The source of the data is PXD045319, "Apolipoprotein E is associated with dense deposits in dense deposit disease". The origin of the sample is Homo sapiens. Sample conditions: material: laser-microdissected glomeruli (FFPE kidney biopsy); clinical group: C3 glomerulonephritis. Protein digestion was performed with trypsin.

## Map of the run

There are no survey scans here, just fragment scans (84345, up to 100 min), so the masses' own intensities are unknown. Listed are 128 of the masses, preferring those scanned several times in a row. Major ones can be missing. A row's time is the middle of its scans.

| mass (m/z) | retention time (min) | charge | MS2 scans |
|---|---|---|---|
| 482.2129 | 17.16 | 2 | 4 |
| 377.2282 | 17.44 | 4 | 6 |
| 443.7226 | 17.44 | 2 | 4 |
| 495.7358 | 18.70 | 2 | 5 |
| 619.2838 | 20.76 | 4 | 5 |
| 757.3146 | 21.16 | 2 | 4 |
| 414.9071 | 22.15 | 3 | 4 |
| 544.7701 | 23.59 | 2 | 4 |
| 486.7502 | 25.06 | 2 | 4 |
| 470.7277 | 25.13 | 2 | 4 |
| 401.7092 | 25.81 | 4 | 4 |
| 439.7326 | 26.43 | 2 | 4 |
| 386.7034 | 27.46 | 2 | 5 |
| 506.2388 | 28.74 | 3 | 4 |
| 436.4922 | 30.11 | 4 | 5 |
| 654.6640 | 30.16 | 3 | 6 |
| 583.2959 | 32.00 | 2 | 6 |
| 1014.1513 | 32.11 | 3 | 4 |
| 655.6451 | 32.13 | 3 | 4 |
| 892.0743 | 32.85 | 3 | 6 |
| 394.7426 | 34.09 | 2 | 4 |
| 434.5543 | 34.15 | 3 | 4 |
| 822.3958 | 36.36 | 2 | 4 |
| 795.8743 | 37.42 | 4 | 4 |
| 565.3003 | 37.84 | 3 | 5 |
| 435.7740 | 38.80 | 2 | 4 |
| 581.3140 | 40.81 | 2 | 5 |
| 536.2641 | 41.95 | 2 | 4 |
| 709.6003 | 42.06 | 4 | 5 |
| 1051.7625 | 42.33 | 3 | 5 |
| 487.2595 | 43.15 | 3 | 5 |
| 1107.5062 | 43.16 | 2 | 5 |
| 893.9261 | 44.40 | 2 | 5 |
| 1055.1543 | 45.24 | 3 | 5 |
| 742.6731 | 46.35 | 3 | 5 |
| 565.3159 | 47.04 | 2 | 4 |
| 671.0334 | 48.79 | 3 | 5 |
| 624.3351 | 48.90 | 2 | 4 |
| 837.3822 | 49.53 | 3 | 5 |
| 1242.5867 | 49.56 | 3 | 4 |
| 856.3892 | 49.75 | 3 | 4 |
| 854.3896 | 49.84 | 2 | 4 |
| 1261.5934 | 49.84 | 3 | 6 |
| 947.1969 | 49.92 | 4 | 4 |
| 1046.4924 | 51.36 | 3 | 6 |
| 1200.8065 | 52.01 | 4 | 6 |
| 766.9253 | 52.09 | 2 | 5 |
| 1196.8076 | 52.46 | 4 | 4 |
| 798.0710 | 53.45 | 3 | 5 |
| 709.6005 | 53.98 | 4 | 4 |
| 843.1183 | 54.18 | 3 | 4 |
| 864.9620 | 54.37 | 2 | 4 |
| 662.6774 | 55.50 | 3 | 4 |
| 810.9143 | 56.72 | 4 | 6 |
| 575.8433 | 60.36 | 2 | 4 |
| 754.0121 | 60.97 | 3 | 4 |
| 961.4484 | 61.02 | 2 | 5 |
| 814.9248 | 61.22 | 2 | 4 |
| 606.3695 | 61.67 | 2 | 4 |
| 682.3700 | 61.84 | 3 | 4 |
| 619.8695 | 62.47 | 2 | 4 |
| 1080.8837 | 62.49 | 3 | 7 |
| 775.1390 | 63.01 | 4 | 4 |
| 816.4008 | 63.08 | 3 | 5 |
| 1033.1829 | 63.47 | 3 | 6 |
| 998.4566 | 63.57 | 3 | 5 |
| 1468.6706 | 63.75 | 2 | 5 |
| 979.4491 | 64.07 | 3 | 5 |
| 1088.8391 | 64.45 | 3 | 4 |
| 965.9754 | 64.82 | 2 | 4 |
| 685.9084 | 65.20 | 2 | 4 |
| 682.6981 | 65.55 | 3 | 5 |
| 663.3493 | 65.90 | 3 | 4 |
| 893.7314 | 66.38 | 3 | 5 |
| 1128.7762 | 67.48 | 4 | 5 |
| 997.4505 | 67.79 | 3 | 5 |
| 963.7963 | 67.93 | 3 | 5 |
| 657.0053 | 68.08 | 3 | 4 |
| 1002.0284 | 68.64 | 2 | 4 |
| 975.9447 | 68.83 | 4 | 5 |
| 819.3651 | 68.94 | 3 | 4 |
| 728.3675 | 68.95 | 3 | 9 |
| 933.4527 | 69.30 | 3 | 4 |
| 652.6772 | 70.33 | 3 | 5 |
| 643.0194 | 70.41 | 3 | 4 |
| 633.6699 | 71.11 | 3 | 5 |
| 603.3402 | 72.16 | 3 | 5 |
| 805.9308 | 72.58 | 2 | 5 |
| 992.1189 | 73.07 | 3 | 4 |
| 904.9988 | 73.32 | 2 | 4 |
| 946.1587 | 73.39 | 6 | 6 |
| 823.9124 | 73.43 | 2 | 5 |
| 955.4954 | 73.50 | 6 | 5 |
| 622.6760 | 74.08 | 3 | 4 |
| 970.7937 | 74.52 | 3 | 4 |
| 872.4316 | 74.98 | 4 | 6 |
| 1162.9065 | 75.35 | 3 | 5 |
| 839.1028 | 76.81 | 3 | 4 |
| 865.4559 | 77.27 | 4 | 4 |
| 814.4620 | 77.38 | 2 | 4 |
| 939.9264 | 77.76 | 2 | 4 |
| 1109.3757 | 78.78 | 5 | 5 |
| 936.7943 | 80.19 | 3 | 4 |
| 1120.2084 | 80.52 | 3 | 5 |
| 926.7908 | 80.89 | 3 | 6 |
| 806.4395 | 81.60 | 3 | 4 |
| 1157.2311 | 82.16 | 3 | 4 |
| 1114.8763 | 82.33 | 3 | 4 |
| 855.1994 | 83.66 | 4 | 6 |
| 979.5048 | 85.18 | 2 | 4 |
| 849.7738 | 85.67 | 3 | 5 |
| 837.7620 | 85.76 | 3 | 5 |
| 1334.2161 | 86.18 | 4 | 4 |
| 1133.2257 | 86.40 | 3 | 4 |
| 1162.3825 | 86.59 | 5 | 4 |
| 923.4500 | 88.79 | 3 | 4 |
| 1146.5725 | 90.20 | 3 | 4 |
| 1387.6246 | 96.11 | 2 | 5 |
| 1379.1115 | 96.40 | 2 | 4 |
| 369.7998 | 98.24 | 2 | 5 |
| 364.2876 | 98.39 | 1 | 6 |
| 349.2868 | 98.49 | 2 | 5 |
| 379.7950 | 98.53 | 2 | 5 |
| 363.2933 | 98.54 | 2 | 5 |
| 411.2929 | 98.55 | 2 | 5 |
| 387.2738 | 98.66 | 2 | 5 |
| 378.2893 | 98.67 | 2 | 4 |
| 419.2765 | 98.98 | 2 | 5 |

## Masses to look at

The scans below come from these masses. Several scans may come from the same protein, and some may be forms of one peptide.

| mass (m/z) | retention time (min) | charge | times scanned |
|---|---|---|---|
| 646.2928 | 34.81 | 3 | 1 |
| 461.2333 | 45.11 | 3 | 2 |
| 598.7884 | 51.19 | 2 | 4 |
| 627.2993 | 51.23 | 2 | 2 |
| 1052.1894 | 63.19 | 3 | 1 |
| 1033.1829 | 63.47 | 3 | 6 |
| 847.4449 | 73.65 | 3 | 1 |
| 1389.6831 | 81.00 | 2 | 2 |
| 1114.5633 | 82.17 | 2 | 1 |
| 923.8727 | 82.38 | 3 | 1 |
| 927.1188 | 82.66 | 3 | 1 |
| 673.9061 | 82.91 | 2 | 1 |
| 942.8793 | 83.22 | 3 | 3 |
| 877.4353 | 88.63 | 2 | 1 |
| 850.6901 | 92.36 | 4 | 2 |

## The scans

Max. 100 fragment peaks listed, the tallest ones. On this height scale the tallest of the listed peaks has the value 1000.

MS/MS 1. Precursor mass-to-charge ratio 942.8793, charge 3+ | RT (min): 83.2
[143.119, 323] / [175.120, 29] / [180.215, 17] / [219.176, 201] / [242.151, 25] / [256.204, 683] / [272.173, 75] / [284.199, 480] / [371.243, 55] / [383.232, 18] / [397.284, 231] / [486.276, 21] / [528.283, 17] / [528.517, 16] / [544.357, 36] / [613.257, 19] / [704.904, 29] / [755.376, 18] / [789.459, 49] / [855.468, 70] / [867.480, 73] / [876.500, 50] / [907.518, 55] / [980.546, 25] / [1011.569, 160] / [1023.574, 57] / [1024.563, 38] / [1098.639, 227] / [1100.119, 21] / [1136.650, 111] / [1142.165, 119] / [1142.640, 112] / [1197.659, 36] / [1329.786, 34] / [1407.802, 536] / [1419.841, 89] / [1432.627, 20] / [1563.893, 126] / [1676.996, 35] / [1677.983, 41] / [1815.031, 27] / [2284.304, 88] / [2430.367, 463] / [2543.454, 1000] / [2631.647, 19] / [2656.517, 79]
Assignment: [+57.0215]-LLLFSPSVVHLGVPLSVGVQLQDVPR
Probability correct: 85%
Lower-ranked matches: other, probability 15%
Assigned peaks:
  143.119 a1
  175.120 y1
  242.151 QL internal
  256.204 a2
  272.173 y2
  284.199 b2
  371.243 y3
  383.232 PSVV internal
  397.284 b3
  486.276 y4
  544.357 b4
  855.468 y7
  907.518 y17++
  1011.569 y9
  1098.639 y21++
  1142.165 y22++
  1197.659 y11
  1407.802 y13
  1419.841 b13
  1563.893 y15
  1676.996 y16
  2430.367 y23
  2543.454 y24
  2656.517 y25

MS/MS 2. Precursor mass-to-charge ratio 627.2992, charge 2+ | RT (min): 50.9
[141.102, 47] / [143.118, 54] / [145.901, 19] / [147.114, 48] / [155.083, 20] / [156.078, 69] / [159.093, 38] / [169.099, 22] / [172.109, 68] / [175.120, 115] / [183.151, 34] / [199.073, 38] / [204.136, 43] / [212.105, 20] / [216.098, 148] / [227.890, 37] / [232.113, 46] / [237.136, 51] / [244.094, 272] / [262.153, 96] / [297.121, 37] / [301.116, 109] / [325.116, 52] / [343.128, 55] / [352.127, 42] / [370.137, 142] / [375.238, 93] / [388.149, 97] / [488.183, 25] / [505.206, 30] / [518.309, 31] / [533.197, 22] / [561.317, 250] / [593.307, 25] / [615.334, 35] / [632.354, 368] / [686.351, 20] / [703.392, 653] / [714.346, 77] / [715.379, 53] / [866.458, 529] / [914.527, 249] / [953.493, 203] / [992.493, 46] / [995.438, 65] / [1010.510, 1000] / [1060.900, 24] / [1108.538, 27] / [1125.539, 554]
Assignment: [+57.0215]-ADGSYAAWLSR
Probability correct: 85%
Lower-ranked matches: other, probability 15%
Assigned peaks:
  159.093 W immonium
  175.120 y1
  216.098 a2
  244.094 b2
  262.153 y2
  301.116 b3
  370.137 b4-H2O
  375.238 y3
  388.149 b4
  533.197 b5-H2O
  561.317 y4
  615.334 y5-NH3
  632.354 y5
  703.392 y6
  866.458 y7
  953.493 y8
  992.493 y9-H2O
  1010.510 y9
  1125.539 y10

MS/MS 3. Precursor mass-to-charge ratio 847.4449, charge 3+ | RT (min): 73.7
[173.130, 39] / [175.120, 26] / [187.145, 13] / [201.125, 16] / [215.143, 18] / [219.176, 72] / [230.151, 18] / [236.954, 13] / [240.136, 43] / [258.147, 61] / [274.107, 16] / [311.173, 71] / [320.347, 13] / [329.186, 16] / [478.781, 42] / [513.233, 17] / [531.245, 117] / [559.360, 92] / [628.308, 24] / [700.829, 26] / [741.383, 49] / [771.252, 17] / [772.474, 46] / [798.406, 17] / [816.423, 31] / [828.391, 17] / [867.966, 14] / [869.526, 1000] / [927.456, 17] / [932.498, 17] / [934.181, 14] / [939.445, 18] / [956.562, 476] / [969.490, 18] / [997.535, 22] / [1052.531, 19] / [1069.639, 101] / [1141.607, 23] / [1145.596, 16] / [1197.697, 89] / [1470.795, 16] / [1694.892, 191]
Assignment: [+57.0215]-VTASDPLDTLGSEGALSPGGVASLLR
Probability correct: 35%
Lower-ranked matches: other, probability 65%
Assigned peaks:
  173.130 LS-CO internal
  175.120 y1
  187.145 TL-CO internal
  201.125 LS internal
  215.143 TL internal
  230.151 a2
  240.136 b2-H2O
  258.147 b2
  274.107 ASD internal
  311.173 b3-H2O
  329.186 b3
  478.781 y10++
  513.233 b5-H2O
  531.245 b5
  559.360 y5
  741.383 b7
  772.474 y8
  869.526 y9
  939.445 b9-H2O
  956.562 y10
  1052.531 b10-H2O
  1069.639 y11
  1197.697 y13
  1470.795 y16

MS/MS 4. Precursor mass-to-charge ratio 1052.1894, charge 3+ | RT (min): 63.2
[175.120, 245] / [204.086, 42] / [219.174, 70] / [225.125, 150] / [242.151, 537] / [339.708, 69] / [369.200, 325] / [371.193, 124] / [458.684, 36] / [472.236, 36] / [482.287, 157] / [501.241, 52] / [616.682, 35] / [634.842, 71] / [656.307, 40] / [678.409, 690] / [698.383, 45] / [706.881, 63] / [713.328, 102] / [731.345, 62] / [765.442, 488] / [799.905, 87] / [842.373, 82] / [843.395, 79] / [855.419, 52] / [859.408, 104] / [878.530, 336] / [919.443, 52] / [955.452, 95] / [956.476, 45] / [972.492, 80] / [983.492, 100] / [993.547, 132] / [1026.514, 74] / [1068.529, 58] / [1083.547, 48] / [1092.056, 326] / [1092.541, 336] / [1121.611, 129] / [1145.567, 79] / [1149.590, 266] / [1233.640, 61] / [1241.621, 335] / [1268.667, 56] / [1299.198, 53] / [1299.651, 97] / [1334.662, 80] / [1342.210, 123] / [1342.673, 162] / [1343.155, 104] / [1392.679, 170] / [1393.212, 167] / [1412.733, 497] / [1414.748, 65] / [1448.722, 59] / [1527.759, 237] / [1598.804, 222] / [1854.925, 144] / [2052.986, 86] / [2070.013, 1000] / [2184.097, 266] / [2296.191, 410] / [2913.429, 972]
Assignment: LQETSNWLLSQQQADGSFQDLSPVIH[+57.0215]R
Probability correct: 90%
Assigned peaks:
  175.120 y1
  225.125 b2-NH3
  242.151 b2
  339.708 y5++
  369.200 y2
  371.193 b3
  472.236 b4
  482.287 y3
  634.842 y10++
  678.409 y5
  706.881 y12++
  765.442 y6
  799.905 y14++
  842.373 b7-NH3
  855.419 y15-NH3++
  859.408 b7
  878.530 y7
  919.443 y16-NH3++
  955.452 b8-NH3
  972.492 b8
  983.492 y17-NH3++
  993.547 y8
  1026.514 y18-H2O++
  1068.529 b9-NH3
  1083.547 y19-NH3++
  1092.056 y19++
  1121.611 y9
  1241.621 y21++
  1268.667 y10
  1392.679 y24++
  1412.733 y12
  1448.722 y25-NH3++
  1527.759 y13
  1598.804 y14
  1854.925 y16
  2052.986 y18-NH3
  2070.013 y18
  2296.191 y20
  2913.429 y25

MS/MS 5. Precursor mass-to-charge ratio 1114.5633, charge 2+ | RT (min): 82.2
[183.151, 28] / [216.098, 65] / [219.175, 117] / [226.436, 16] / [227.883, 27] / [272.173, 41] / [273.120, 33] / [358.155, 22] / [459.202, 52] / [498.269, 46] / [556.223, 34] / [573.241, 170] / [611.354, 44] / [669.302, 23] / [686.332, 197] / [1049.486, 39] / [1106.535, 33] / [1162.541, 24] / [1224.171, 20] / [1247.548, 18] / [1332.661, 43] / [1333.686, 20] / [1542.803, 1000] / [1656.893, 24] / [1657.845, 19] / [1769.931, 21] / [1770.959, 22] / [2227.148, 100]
Assignment: [+57.0215]-SAGWNIPIGLLYC[+57.0215]DLPEPR
Probability correct: 70%
Lower-ranked matches: other, probability 30%
Assigned peaks:
  216.098 b2
  272.173 y2
  273.120 b3
  358.155 GWN internal
  459.202 b4
  498.269 y4
  556.223 b5-NH3
  573.241 b5
  611.354 y5
  669.302 b6-NH3
  686.332 b6
  1049.486 y8
  1332.661 y11
  1542.803 y13
  1769.931 y15

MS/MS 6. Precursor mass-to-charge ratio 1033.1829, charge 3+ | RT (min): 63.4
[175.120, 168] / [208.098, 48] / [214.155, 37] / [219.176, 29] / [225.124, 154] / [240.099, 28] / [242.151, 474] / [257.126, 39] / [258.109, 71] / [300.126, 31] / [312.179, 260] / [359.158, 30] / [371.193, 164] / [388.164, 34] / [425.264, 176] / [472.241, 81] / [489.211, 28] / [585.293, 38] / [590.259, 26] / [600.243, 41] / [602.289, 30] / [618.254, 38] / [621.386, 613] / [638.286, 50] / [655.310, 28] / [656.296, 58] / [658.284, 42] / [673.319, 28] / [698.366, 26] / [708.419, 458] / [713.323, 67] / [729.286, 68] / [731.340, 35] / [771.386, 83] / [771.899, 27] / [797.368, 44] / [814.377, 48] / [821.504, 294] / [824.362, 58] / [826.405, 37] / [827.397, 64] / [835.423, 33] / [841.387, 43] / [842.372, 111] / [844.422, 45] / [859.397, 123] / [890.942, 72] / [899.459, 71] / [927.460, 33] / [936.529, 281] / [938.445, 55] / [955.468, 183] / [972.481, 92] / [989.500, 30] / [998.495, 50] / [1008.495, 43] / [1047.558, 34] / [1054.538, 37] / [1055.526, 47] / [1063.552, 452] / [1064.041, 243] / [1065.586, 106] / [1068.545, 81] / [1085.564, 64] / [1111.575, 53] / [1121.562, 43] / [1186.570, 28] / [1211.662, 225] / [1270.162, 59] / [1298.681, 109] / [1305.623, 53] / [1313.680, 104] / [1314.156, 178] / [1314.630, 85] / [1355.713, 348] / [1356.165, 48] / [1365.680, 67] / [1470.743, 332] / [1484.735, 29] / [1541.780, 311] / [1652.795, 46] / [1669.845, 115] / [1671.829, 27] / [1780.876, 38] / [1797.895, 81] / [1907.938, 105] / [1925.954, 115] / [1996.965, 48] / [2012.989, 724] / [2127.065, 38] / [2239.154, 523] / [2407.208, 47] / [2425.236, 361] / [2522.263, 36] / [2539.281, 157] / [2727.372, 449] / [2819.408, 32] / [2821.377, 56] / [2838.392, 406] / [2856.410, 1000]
Relative to scan 4, the neutral mass is about 57.02 Da lighter. Shared peaks include scan 4's b2, b3, b4, b7, b8 and y1. Moved by the same mass: that scan's y2 to 312.179, y3 to 425.264, y5 to 621.386, y6 to 708.419, y7 to 821.504.
Assignment: LQETSNWLLSQQQADGSFQDLSPVIHR
Probability correct: 99%
Assigned peaks:
  175.120 y1
  214.155 a2
  225.124 b2-NH3
  240.099 QE-H2O internal
  242.151 b2
  257.126 QQ internal
  258.109 QE internal
  312.179 y2
  359.158 QET internal
  371.193 b3
  388.164 SNW internal
  425.264 y3
  472.241 b4
  489.211 TSNW internal
  621.386 y5
  655.310 b6-H2O
  656.296 b6-NH3
  673.319 b6
  708.419 y6
  771.386 y14++
  821.504 y7
  835.423 y15++
  841.387 b7-H2O
  842.372 b7-NH3
  859.397 b7
  890.942 y16-NH3++
  899.459 y16++
  936.529 y8
  972.481 b8
  998.495 y18-NH3++
  1047.558 y9-NH3
  1054.538 y19-H2O++
  1068.545 b9-NH3
  1085.564 b9
  1111.575 y20-NH3++
  1211.662 y10
  1298.681 y11
  1355.713 y12
  1470.743 y13
  1541.780 y14
  1652.795 y15-NH3
  1669.845 y15
  1780.876 y16-NH3
  1797.895 y16
  1907.938 y17-H2O
  1925.954 y17
  2012.989 y18
  2239.154 y20
  2407.208 y21-H2O
  2425.236 y21
  2522.263 y22-NH3
  2539.281 y22
  2727.372 y24
  2838.392 y25-H2O
  2856.410 y25

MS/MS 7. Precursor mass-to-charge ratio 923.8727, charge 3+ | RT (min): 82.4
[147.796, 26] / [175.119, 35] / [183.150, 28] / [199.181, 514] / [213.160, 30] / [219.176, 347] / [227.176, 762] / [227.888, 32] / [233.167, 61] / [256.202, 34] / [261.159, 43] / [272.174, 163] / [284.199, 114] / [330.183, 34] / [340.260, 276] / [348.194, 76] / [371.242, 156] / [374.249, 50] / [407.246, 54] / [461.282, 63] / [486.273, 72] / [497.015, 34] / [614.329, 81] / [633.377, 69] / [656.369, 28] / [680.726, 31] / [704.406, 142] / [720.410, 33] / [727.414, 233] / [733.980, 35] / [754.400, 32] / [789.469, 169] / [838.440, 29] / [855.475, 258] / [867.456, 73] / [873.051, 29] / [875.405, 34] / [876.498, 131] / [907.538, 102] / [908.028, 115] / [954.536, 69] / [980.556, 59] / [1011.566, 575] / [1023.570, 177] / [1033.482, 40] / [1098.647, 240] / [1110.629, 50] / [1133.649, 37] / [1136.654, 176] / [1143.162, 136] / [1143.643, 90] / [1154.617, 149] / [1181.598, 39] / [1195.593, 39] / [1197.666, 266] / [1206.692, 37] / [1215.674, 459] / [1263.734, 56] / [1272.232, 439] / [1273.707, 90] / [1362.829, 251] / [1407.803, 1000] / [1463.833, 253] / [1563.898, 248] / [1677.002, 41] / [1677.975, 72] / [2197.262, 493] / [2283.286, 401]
Compared with scan 1, the neutral mass is about 57.02 Da lighter. Shared peaks include that scan's y7, y9, y11, y13, y15, y16, y17++ and y21++. Moved by the same mass: scan 1's b2 to 227.176, b3 to 340.260, b13 to 1362.829.
Assignment: LLLFSPSVVHLGVPLSVGVQLQDVPR
Probability correct: 99%
Assigned peaks:
  175.119 y1
  199.181 a2
  227.176 b2
  233.167 LF-CO internal
  261.159 LF internal
  272.174 y2
  330.183 LFS-H2O internal
  340.260 b3
  348.194 LFS internal
  371.242 y3
  374.249 LLF internal
  461.282 LLFS internal
  486.273 y4
  614.329 y5
  633.377 PSVVHL internal
  704.406 y13++
  727.414 y6
  838.440 y7-NH3
  855.475 y7
  907.538 y17++
  954.536 y8
  1011.566 y9
  1098.647 y21++
  1110.629 y10
  1133.649 y22-NH3++
  1197.666 y11
  1206.692 y23-H2O++
  1215.674 y23++
  1263.734 b12
  1272.232 y24++
  1362.829 b13
  1407.803 y13
  1563.898 y15
  1677.002 y16
  2283.286 y22

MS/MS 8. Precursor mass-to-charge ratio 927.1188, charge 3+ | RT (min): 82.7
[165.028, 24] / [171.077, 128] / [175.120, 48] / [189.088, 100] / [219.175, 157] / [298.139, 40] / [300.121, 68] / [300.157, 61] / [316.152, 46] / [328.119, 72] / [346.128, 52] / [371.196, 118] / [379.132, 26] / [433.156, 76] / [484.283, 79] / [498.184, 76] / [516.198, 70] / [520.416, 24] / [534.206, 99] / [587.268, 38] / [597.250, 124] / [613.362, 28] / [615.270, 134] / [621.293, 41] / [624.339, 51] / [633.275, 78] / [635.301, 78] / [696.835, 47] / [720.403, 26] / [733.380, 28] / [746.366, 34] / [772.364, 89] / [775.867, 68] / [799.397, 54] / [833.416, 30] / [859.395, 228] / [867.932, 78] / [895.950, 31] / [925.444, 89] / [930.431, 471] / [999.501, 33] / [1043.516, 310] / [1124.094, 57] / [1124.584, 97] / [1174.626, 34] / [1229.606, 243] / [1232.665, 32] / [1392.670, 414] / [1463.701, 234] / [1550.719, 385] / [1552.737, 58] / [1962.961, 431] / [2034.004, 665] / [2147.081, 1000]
Assignment: STQ[+0.9840]DTVIALDALSAYWIASHTTEER
Probability correct: 99%
Assigned peaks:
  171.077 b2-H2O
  175.120 y1
  189.088 b2
  298.139 DTV-H2O internal
  300.121 b3-H2O
  300.157 ALD internal
  316.152 DTV internal
  346.128 TQ[+0.9840]D internal
  371.196 ALDA internal
  433.156 b4
  516.198 b5-H2O
  534.206 b5
  615.270 b6-H2O
  633.275 b6
  635.301 y5
  696.835 y11++
  746.366 b7
  772.364 y6
  775.867 y13++
  799.397 b8-H2O
  859.395 y7
  867.932 y15++
  925.444 y16++
  930.431 y8
  1043.516 y9
  1392.670 y11
  1463.701 y12
  1550.719 y13
  1962.961 y17
  2034.004 y18
  2147.081 y19

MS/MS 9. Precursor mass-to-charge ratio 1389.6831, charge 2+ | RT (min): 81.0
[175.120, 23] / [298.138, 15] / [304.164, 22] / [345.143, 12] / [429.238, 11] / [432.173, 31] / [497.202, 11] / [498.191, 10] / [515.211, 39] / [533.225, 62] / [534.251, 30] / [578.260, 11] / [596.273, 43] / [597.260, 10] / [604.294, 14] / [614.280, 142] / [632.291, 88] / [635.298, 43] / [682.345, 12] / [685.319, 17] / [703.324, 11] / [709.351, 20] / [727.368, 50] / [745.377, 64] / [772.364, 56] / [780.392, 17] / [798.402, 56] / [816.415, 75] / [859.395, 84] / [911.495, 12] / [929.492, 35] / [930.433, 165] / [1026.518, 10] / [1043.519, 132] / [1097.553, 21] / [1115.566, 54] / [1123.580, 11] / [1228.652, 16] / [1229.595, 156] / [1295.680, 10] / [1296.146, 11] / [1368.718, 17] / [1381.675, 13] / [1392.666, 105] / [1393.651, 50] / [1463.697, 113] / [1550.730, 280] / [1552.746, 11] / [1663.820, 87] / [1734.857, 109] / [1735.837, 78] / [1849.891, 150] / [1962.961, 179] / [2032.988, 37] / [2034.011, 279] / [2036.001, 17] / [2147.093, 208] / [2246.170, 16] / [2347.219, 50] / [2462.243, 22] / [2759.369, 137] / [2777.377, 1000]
Compared with scan 8, this peptide measures about 0.98 Da lighter. Recurring here: that scan's y8, y9, y11, y12, y13, y17, y18 and y19. Shifted by that mass: scan 8's b4 to 432.173, b5 to 533.225, b6 to 632.291, b7 to 745.377.
Assignment: STQDTVIALDALSAYWIASHTTEER
Probability correct: 99%
Assigned peaks:
  175.120 y1
  304.164 y2
  345.143 TQD internal
  429.238 DTVI internal
  432.173 b4
  515.211 b5-H2O
  533.225 b5
  534.251 y4
  604.294 a6
  614.280 b6-H2O
  632.291 b6
  635.298 y5
  727.368 b7-H2O
  745.377 b7
  772.364 y6
  798.402 b8-H2O
  816.415 b8
  859.395 y7
  911.495 b9-H2O
  929.492 b9
  930.433 y8
  1026.518 b10-H2O
  1043.519 y9
  1097.553 b11-H2O
  1115.566 b11
  1123.580 y20++
  1228.652 b12
  1229.595 y10
  1368.718 b14-H2O
  1392.666 y11
  1463.697 y12
  1550.730 y13
  1663.820 y14
  1734.857 y15
  1849.891 y16
  1962.961 y17
  2034.011 y18
  2147.093 y19
  2246.170 y20
  2347.219 y21
  2462.243 y22

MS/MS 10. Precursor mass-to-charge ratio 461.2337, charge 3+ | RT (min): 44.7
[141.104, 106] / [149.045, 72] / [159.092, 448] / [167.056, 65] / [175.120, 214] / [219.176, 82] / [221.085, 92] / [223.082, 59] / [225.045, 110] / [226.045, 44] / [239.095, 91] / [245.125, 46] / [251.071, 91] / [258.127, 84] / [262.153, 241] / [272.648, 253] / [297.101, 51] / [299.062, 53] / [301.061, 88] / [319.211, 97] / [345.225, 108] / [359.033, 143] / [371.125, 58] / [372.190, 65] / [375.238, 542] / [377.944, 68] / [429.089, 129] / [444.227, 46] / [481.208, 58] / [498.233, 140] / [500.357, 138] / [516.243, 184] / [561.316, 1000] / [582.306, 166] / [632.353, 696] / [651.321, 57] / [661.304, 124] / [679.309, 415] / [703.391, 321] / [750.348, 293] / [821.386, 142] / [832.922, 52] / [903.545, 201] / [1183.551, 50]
Compared with scan 2, the neutral mass is about 128.10 Da heavier. Recurring here: scan 2's y1, y2, y3, y4, y5 and y6. Shifted by that mass: that scan's b2 to 372.190 (b3 here), b4 to 516.243 (b5 here).
Assignment: [+57.0215]-KADGSYAAWLSR
Probability correct: 50%
Lower-ranked matches: K[+57.0215]ADGSYAAWLSR, probability 15%; other, probability 35%
Positional isomers that this scan does not fully resolve.
Assigned peaks for the first candidate:
  159.092 W immonium
  175.120 y1
  245.125 y2-NH3
  258.127 AW internal
  262.153 y2
  272.648 y4-NH3++
  372.190 b3
  375.238 y3
  498.233 b5-H2O
  516.243 b5
  561.316 y4
  632.353 y5
  661.304 b6-H2O
  679.309 b6
  703.391 y6
  750.348 b7
  821.386 b8

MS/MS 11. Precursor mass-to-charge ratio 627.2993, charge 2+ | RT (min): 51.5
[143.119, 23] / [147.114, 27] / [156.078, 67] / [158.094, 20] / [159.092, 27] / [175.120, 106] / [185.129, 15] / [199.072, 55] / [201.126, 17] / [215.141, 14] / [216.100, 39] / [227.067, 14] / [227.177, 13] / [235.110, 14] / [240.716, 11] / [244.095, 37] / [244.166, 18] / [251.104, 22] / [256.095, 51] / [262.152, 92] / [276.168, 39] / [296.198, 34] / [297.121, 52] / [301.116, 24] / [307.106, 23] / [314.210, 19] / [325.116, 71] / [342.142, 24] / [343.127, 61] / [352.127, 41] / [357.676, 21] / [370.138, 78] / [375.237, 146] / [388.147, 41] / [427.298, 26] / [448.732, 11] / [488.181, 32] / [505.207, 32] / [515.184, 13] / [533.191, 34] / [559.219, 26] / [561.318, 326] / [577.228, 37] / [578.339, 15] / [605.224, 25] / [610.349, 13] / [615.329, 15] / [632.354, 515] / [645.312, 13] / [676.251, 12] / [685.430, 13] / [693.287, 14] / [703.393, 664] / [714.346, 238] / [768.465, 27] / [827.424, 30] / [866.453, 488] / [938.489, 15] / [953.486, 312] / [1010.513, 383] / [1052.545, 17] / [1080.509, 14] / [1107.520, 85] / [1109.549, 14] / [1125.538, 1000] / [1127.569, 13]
The same precursor as scan 2. The peaks in common include that scan's y3, y4, y5, y6, y7, y8, y9 and y10.
Assignment: [+57.0215]-ADGSYAAWLSR
Probability correct: 80%
Lower-ranked matches: other, probability 20%
Assigned peaks:
  158.094 y1-NH3
  159.092 W immonium
  175.120 y1
  201.126 LS internal
  216.100 a2
  235.110 YA internal
  244.095 b2
  251.104 SY internal
  262.152 y2
  301.116 b3
  370.138 b4-H2O
  375.237 y3
  388.147 b4
  561.318 y4
  615.329 y5-NH3
  632.354 y5
  693.287 b7
  703.393 y6
  866.453 y7
  953.486 y8
  1010.513 y9
  1107.520 y10-H2O
  1125.538 y10

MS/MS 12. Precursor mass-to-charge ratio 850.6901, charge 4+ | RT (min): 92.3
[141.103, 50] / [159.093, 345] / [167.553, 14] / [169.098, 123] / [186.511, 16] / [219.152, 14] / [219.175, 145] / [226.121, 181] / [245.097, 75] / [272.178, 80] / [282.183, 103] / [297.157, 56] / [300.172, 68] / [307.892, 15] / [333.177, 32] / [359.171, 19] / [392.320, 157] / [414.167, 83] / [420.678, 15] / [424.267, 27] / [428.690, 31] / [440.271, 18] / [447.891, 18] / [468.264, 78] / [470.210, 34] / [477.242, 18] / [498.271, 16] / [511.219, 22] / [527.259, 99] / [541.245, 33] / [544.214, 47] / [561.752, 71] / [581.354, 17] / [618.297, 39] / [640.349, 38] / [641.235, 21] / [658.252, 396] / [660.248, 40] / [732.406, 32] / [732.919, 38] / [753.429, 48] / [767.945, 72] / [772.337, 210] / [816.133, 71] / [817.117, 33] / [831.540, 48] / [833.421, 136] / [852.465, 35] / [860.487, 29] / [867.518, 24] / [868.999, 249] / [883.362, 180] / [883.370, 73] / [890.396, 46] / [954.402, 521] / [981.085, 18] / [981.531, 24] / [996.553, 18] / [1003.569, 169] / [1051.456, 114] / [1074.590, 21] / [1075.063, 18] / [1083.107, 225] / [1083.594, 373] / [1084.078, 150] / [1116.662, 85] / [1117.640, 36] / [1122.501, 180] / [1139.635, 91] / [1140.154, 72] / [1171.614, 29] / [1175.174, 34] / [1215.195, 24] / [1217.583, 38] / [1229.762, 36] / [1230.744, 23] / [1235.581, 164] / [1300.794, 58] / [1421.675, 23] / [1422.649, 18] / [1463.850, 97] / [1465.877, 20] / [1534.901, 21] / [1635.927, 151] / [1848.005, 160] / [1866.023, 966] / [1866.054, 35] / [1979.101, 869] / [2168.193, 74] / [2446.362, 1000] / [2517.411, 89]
Assignment: NPSDPM[+15.9949]PQAPALWIETTAYALLHLLLH[+57.0215]EGK
Probability correct: 70%
Lower-ranked matches: PNSDPM[+15.9949]PQAPALWIETTAYALLHLLLH[+57.0215]EGK, probability 10%; NPSDP[+15.9949]MPQAPALWIETTAYALLHLLLH[+57.0215]EGK, probability 5%; other, probability 15%
Assigned peaks for the first candidate:
  141.103 AP-CO internal
  159.093 W immonium
  169.098 AP internal
  226.121 PQ internal
  245.097 PM[+15.9949] internal
  272.178 LW-CO internal
  282.183 PAL internal
  297.157 PQA internal
  300.172 LW internal
  333.177 y3
  414.167 b4
  468.264 PALW internal
  470.210 PM[+15.9949]PQ internal
  511.219 b5
  527.259 y4
  541.245 PM[+15.9949]PQA internal
  544.214 PSDPM[+15.9949] internal
  640.349 y5
  641.235 b6-NH3
  658.252 b6
  753.429 y6
  767.945 y13++
  816.133 y21+++
  860.487 y15-NH3++
  868.999 y15++
  883.362 b8
  954.402 b9
  981.531 y17-NH3++
  1003.569 y8
  1051.456 b10
  1074.590 y18-NH3++
  1083.107 y18++
  1116.662 y9
  1122.501 b11
  1139.635 y19++
  1175.174 y20++
  1215.195 y21-NH3++
  1217.583 b12-H2O
  1229.762 y10
  1235.581 b12
  1300.794 y11
  1421.675 b13
  1463.850 y12
  1534.901 y13
  1635.927 y14
  1848.005 y16-H2O
  1866.023 y16
  1979.101 y17
  2446.362 y21
  2517.411 y22

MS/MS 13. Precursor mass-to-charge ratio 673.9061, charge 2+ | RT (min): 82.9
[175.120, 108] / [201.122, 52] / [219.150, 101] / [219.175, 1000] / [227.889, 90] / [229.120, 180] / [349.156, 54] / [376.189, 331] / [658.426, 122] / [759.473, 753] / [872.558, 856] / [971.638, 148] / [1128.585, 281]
Assignment: LDFVLTSLVALR
Probability correct: 99%
Assigned peaks:
  175.120 y1
  201.122 a2
  229.120 b2
  376.189 b3
  658.426 y6
  759.473 y7
  872.558 y8
  971.638 y9

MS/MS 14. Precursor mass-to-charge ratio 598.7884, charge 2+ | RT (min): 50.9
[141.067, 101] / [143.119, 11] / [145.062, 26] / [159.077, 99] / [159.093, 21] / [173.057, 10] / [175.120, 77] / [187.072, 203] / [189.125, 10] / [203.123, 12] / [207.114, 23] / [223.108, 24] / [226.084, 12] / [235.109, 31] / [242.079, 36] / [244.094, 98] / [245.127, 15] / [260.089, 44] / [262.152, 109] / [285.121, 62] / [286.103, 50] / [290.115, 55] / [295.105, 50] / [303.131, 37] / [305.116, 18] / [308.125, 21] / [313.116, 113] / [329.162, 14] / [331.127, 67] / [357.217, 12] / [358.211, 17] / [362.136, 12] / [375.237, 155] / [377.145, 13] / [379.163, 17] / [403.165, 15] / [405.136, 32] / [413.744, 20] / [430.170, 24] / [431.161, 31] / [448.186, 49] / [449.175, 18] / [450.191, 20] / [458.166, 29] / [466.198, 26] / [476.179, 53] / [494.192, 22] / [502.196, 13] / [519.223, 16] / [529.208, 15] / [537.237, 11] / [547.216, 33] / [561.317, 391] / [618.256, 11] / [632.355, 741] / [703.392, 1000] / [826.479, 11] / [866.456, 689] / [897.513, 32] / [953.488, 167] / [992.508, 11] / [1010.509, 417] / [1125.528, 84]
Relative to scan 2, the neutral mass is about 57.02 Da lighter. Shared peaks include scan 2's y3, y4, y5, y6, y7, y8, y9 and y10. Shifted by that mass: scan 2's b2 to 187.072, b3 to 244.094, b4 to 331.127.
Assignment: ADGSYAAWLSR
Probability correct: 99%
Assigned peaks:
  145.062 GS internal
  159.077 a2
  159.093 W immonium
  173.057 DG internal
  175.120 y1
  187.072 b2
  207.114 YA-CO internal
  226.084 b3-H2O
  235.109 YA internal
  242.079 DGS-H2O internal
  244.094 b3
  245.127 y2-NH3
  260.089 DGS internal
  262.152 y2
  290.115 GSY-H2O internal
  303.131 a4
  308.125 GSY internal
  313.116 b4-H2O
  329.162 AAW internal
  331.127 b4
  358.211 y3-NH3
  375.237 y3
  379.163 GSYA internal
  466.198 a5
  476.179 b5-H2O
  494.192 b5
  547.216 b6-H2O
  561.317 y4
  618.256 b7-H2O
  632.355 y5
  703.392 y6
  866.456 y7
  953.488 y8
  992.508 y9-H2O
  1010.509 y9
  1125.528 y10

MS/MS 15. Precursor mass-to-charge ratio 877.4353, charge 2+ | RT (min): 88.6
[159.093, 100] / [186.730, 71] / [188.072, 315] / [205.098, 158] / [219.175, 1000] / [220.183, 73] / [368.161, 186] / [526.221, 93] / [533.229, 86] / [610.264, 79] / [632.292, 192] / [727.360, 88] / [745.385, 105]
Against scan 9, this peptide measures about 1024.50 Da lighter. Recurring here: scan 9's b5, b6 and b7. Moved by the same mass: scan 9's y10 to 205.098 (y1 here), y11 to 368.161 (y2 here), y13 to 526.221 (y4 here).
Assignment: STQDTVIALDALSAYW
Probability correct: 90%
Assigned peaks:
  159.093 W immonium
  205.098 y1
  368.161 y2
  526.221 y4
  533.229 b5
  632.292 b6
  727.360 b7-H2O
  745.385 b7

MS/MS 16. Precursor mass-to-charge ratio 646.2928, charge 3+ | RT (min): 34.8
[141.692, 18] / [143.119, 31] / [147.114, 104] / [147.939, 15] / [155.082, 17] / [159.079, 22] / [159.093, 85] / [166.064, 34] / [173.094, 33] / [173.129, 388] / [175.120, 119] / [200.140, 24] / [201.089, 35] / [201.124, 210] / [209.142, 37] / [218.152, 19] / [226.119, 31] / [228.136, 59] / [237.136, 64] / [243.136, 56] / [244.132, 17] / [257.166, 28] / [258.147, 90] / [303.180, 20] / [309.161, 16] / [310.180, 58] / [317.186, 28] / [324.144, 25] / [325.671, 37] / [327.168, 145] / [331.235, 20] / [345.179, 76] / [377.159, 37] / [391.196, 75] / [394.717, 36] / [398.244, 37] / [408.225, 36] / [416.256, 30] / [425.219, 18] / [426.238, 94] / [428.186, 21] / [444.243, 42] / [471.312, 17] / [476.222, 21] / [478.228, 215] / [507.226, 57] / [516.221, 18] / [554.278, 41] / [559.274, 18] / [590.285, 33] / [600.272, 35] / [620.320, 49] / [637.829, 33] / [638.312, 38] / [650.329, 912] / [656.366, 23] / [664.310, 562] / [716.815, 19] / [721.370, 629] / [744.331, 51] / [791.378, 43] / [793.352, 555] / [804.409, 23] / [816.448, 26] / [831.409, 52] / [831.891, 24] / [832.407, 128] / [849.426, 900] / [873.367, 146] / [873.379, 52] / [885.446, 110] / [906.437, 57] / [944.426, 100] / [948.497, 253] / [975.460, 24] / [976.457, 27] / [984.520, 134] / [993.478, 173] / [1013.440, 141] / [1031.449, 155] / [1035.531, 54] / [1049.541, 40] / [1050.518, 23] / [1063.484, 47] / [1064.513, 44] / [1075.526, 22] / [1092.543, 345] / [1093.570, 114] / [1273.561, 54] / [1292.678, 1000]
Assignment: AEQRDGSEASLEWSSER
Probability correct: 99%
Assigned peaks:
  159.093 W immonium
  173.094 a2
  175.120 y1
  201.089 b2
  324.144 y5-NH3++
  391.196 y3
  428.186 b8-H2O++
  478.228 y4
  507.226 b10-H2O++
  516.221 b10++
  600.272 b5
  664.310 y5
  744.331 b7
  793.352 y6
  873.367 b8
  906.437 y7
  944.426 b9
  975.460 y8-H2O
  976.457 y8-NH3
  993.478 y8
  1013.440 b10-H2O
  1031.449 b10
  1064.513 y9
  1273.561 b12

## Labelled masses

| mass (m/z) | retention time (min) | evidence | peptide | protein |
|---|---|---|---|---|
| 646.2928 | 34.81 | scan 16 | AEQRDGSEASLEWSSER | LAMC1 |
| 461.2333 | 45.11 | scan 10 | [+57.0215]-KADGSYAAWLSR (uncertain) | C4B (or a close relative), if the peptide is right |
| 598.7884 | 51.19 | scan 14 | ADGSYAAWLSR | C4B (or a close relative) |
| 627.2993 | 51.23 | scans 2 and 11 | [+57.0215]-ADGSYAAWLSR | C4B (or a close relative) |
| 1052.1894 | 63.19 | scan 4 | LQETSNWLLSQQQADGSFQDLSPVIH[+57.0215]R | C4B |
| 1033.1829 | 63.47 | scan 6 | LQETSNWLLSQQQADGSFQDLSPVIHR | C4B |
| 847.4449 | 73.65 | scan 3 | [+57.0215]-VTASDPLDTLGSEGALSPGGVASLLR (only a guess) | C4B (or a close relative), if the peptide is right |
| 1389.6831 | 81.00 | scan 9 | STQDTVIALDALSAYWIASHTTEER | C4B (or a close relative) |
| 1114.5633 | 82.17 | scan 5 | [+57.0215]-SAGWNIPIGLLYC[+57.0215]DLPEPR (uncertain) | TF, if the peptide is right |
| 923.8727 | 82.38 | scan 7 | LLLFSPSVVHLGVPLSVGVQLQDVPR | C4B (or a close relative) |
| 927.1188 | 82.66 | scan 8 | STQ[+0.9840]DTVIALDALSAYWIASHTTEER | C4B (or a close relative) |
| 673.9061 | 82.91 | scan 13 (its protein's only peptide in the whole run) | LDFVLTSLVALR | RMDN3 (rests on one peptide) |
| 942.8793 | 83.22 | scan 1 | [+57.0215]-LLLFSPSVVHLGVPLSVGVQLQDVPR | C4B (or a close relative) |
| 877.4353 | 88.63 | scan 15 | STQDTVIALDALSAYW | C4B (or a close relative) |
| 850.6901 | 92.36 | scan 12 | NPSDPM[+15.9949]PQAPALWIETTAYALLHLLLH[+57.0215]EGK (uncertain) | C4B (or a close relative), if the peptide is right |

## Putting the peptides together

- Scans 1, 2, 4, 6, 7, 8, 9, 14 and 15: 5 peptides of Complement C4-B (C4B, P0C0L5). These scans cover residues 23-48, 1062-1072, 1100-1126 and 1301-1325 of its 1744 residues. 4 of the peptides could also come from a close relative. Scans 3, 10, 11 and 12 may belong here too.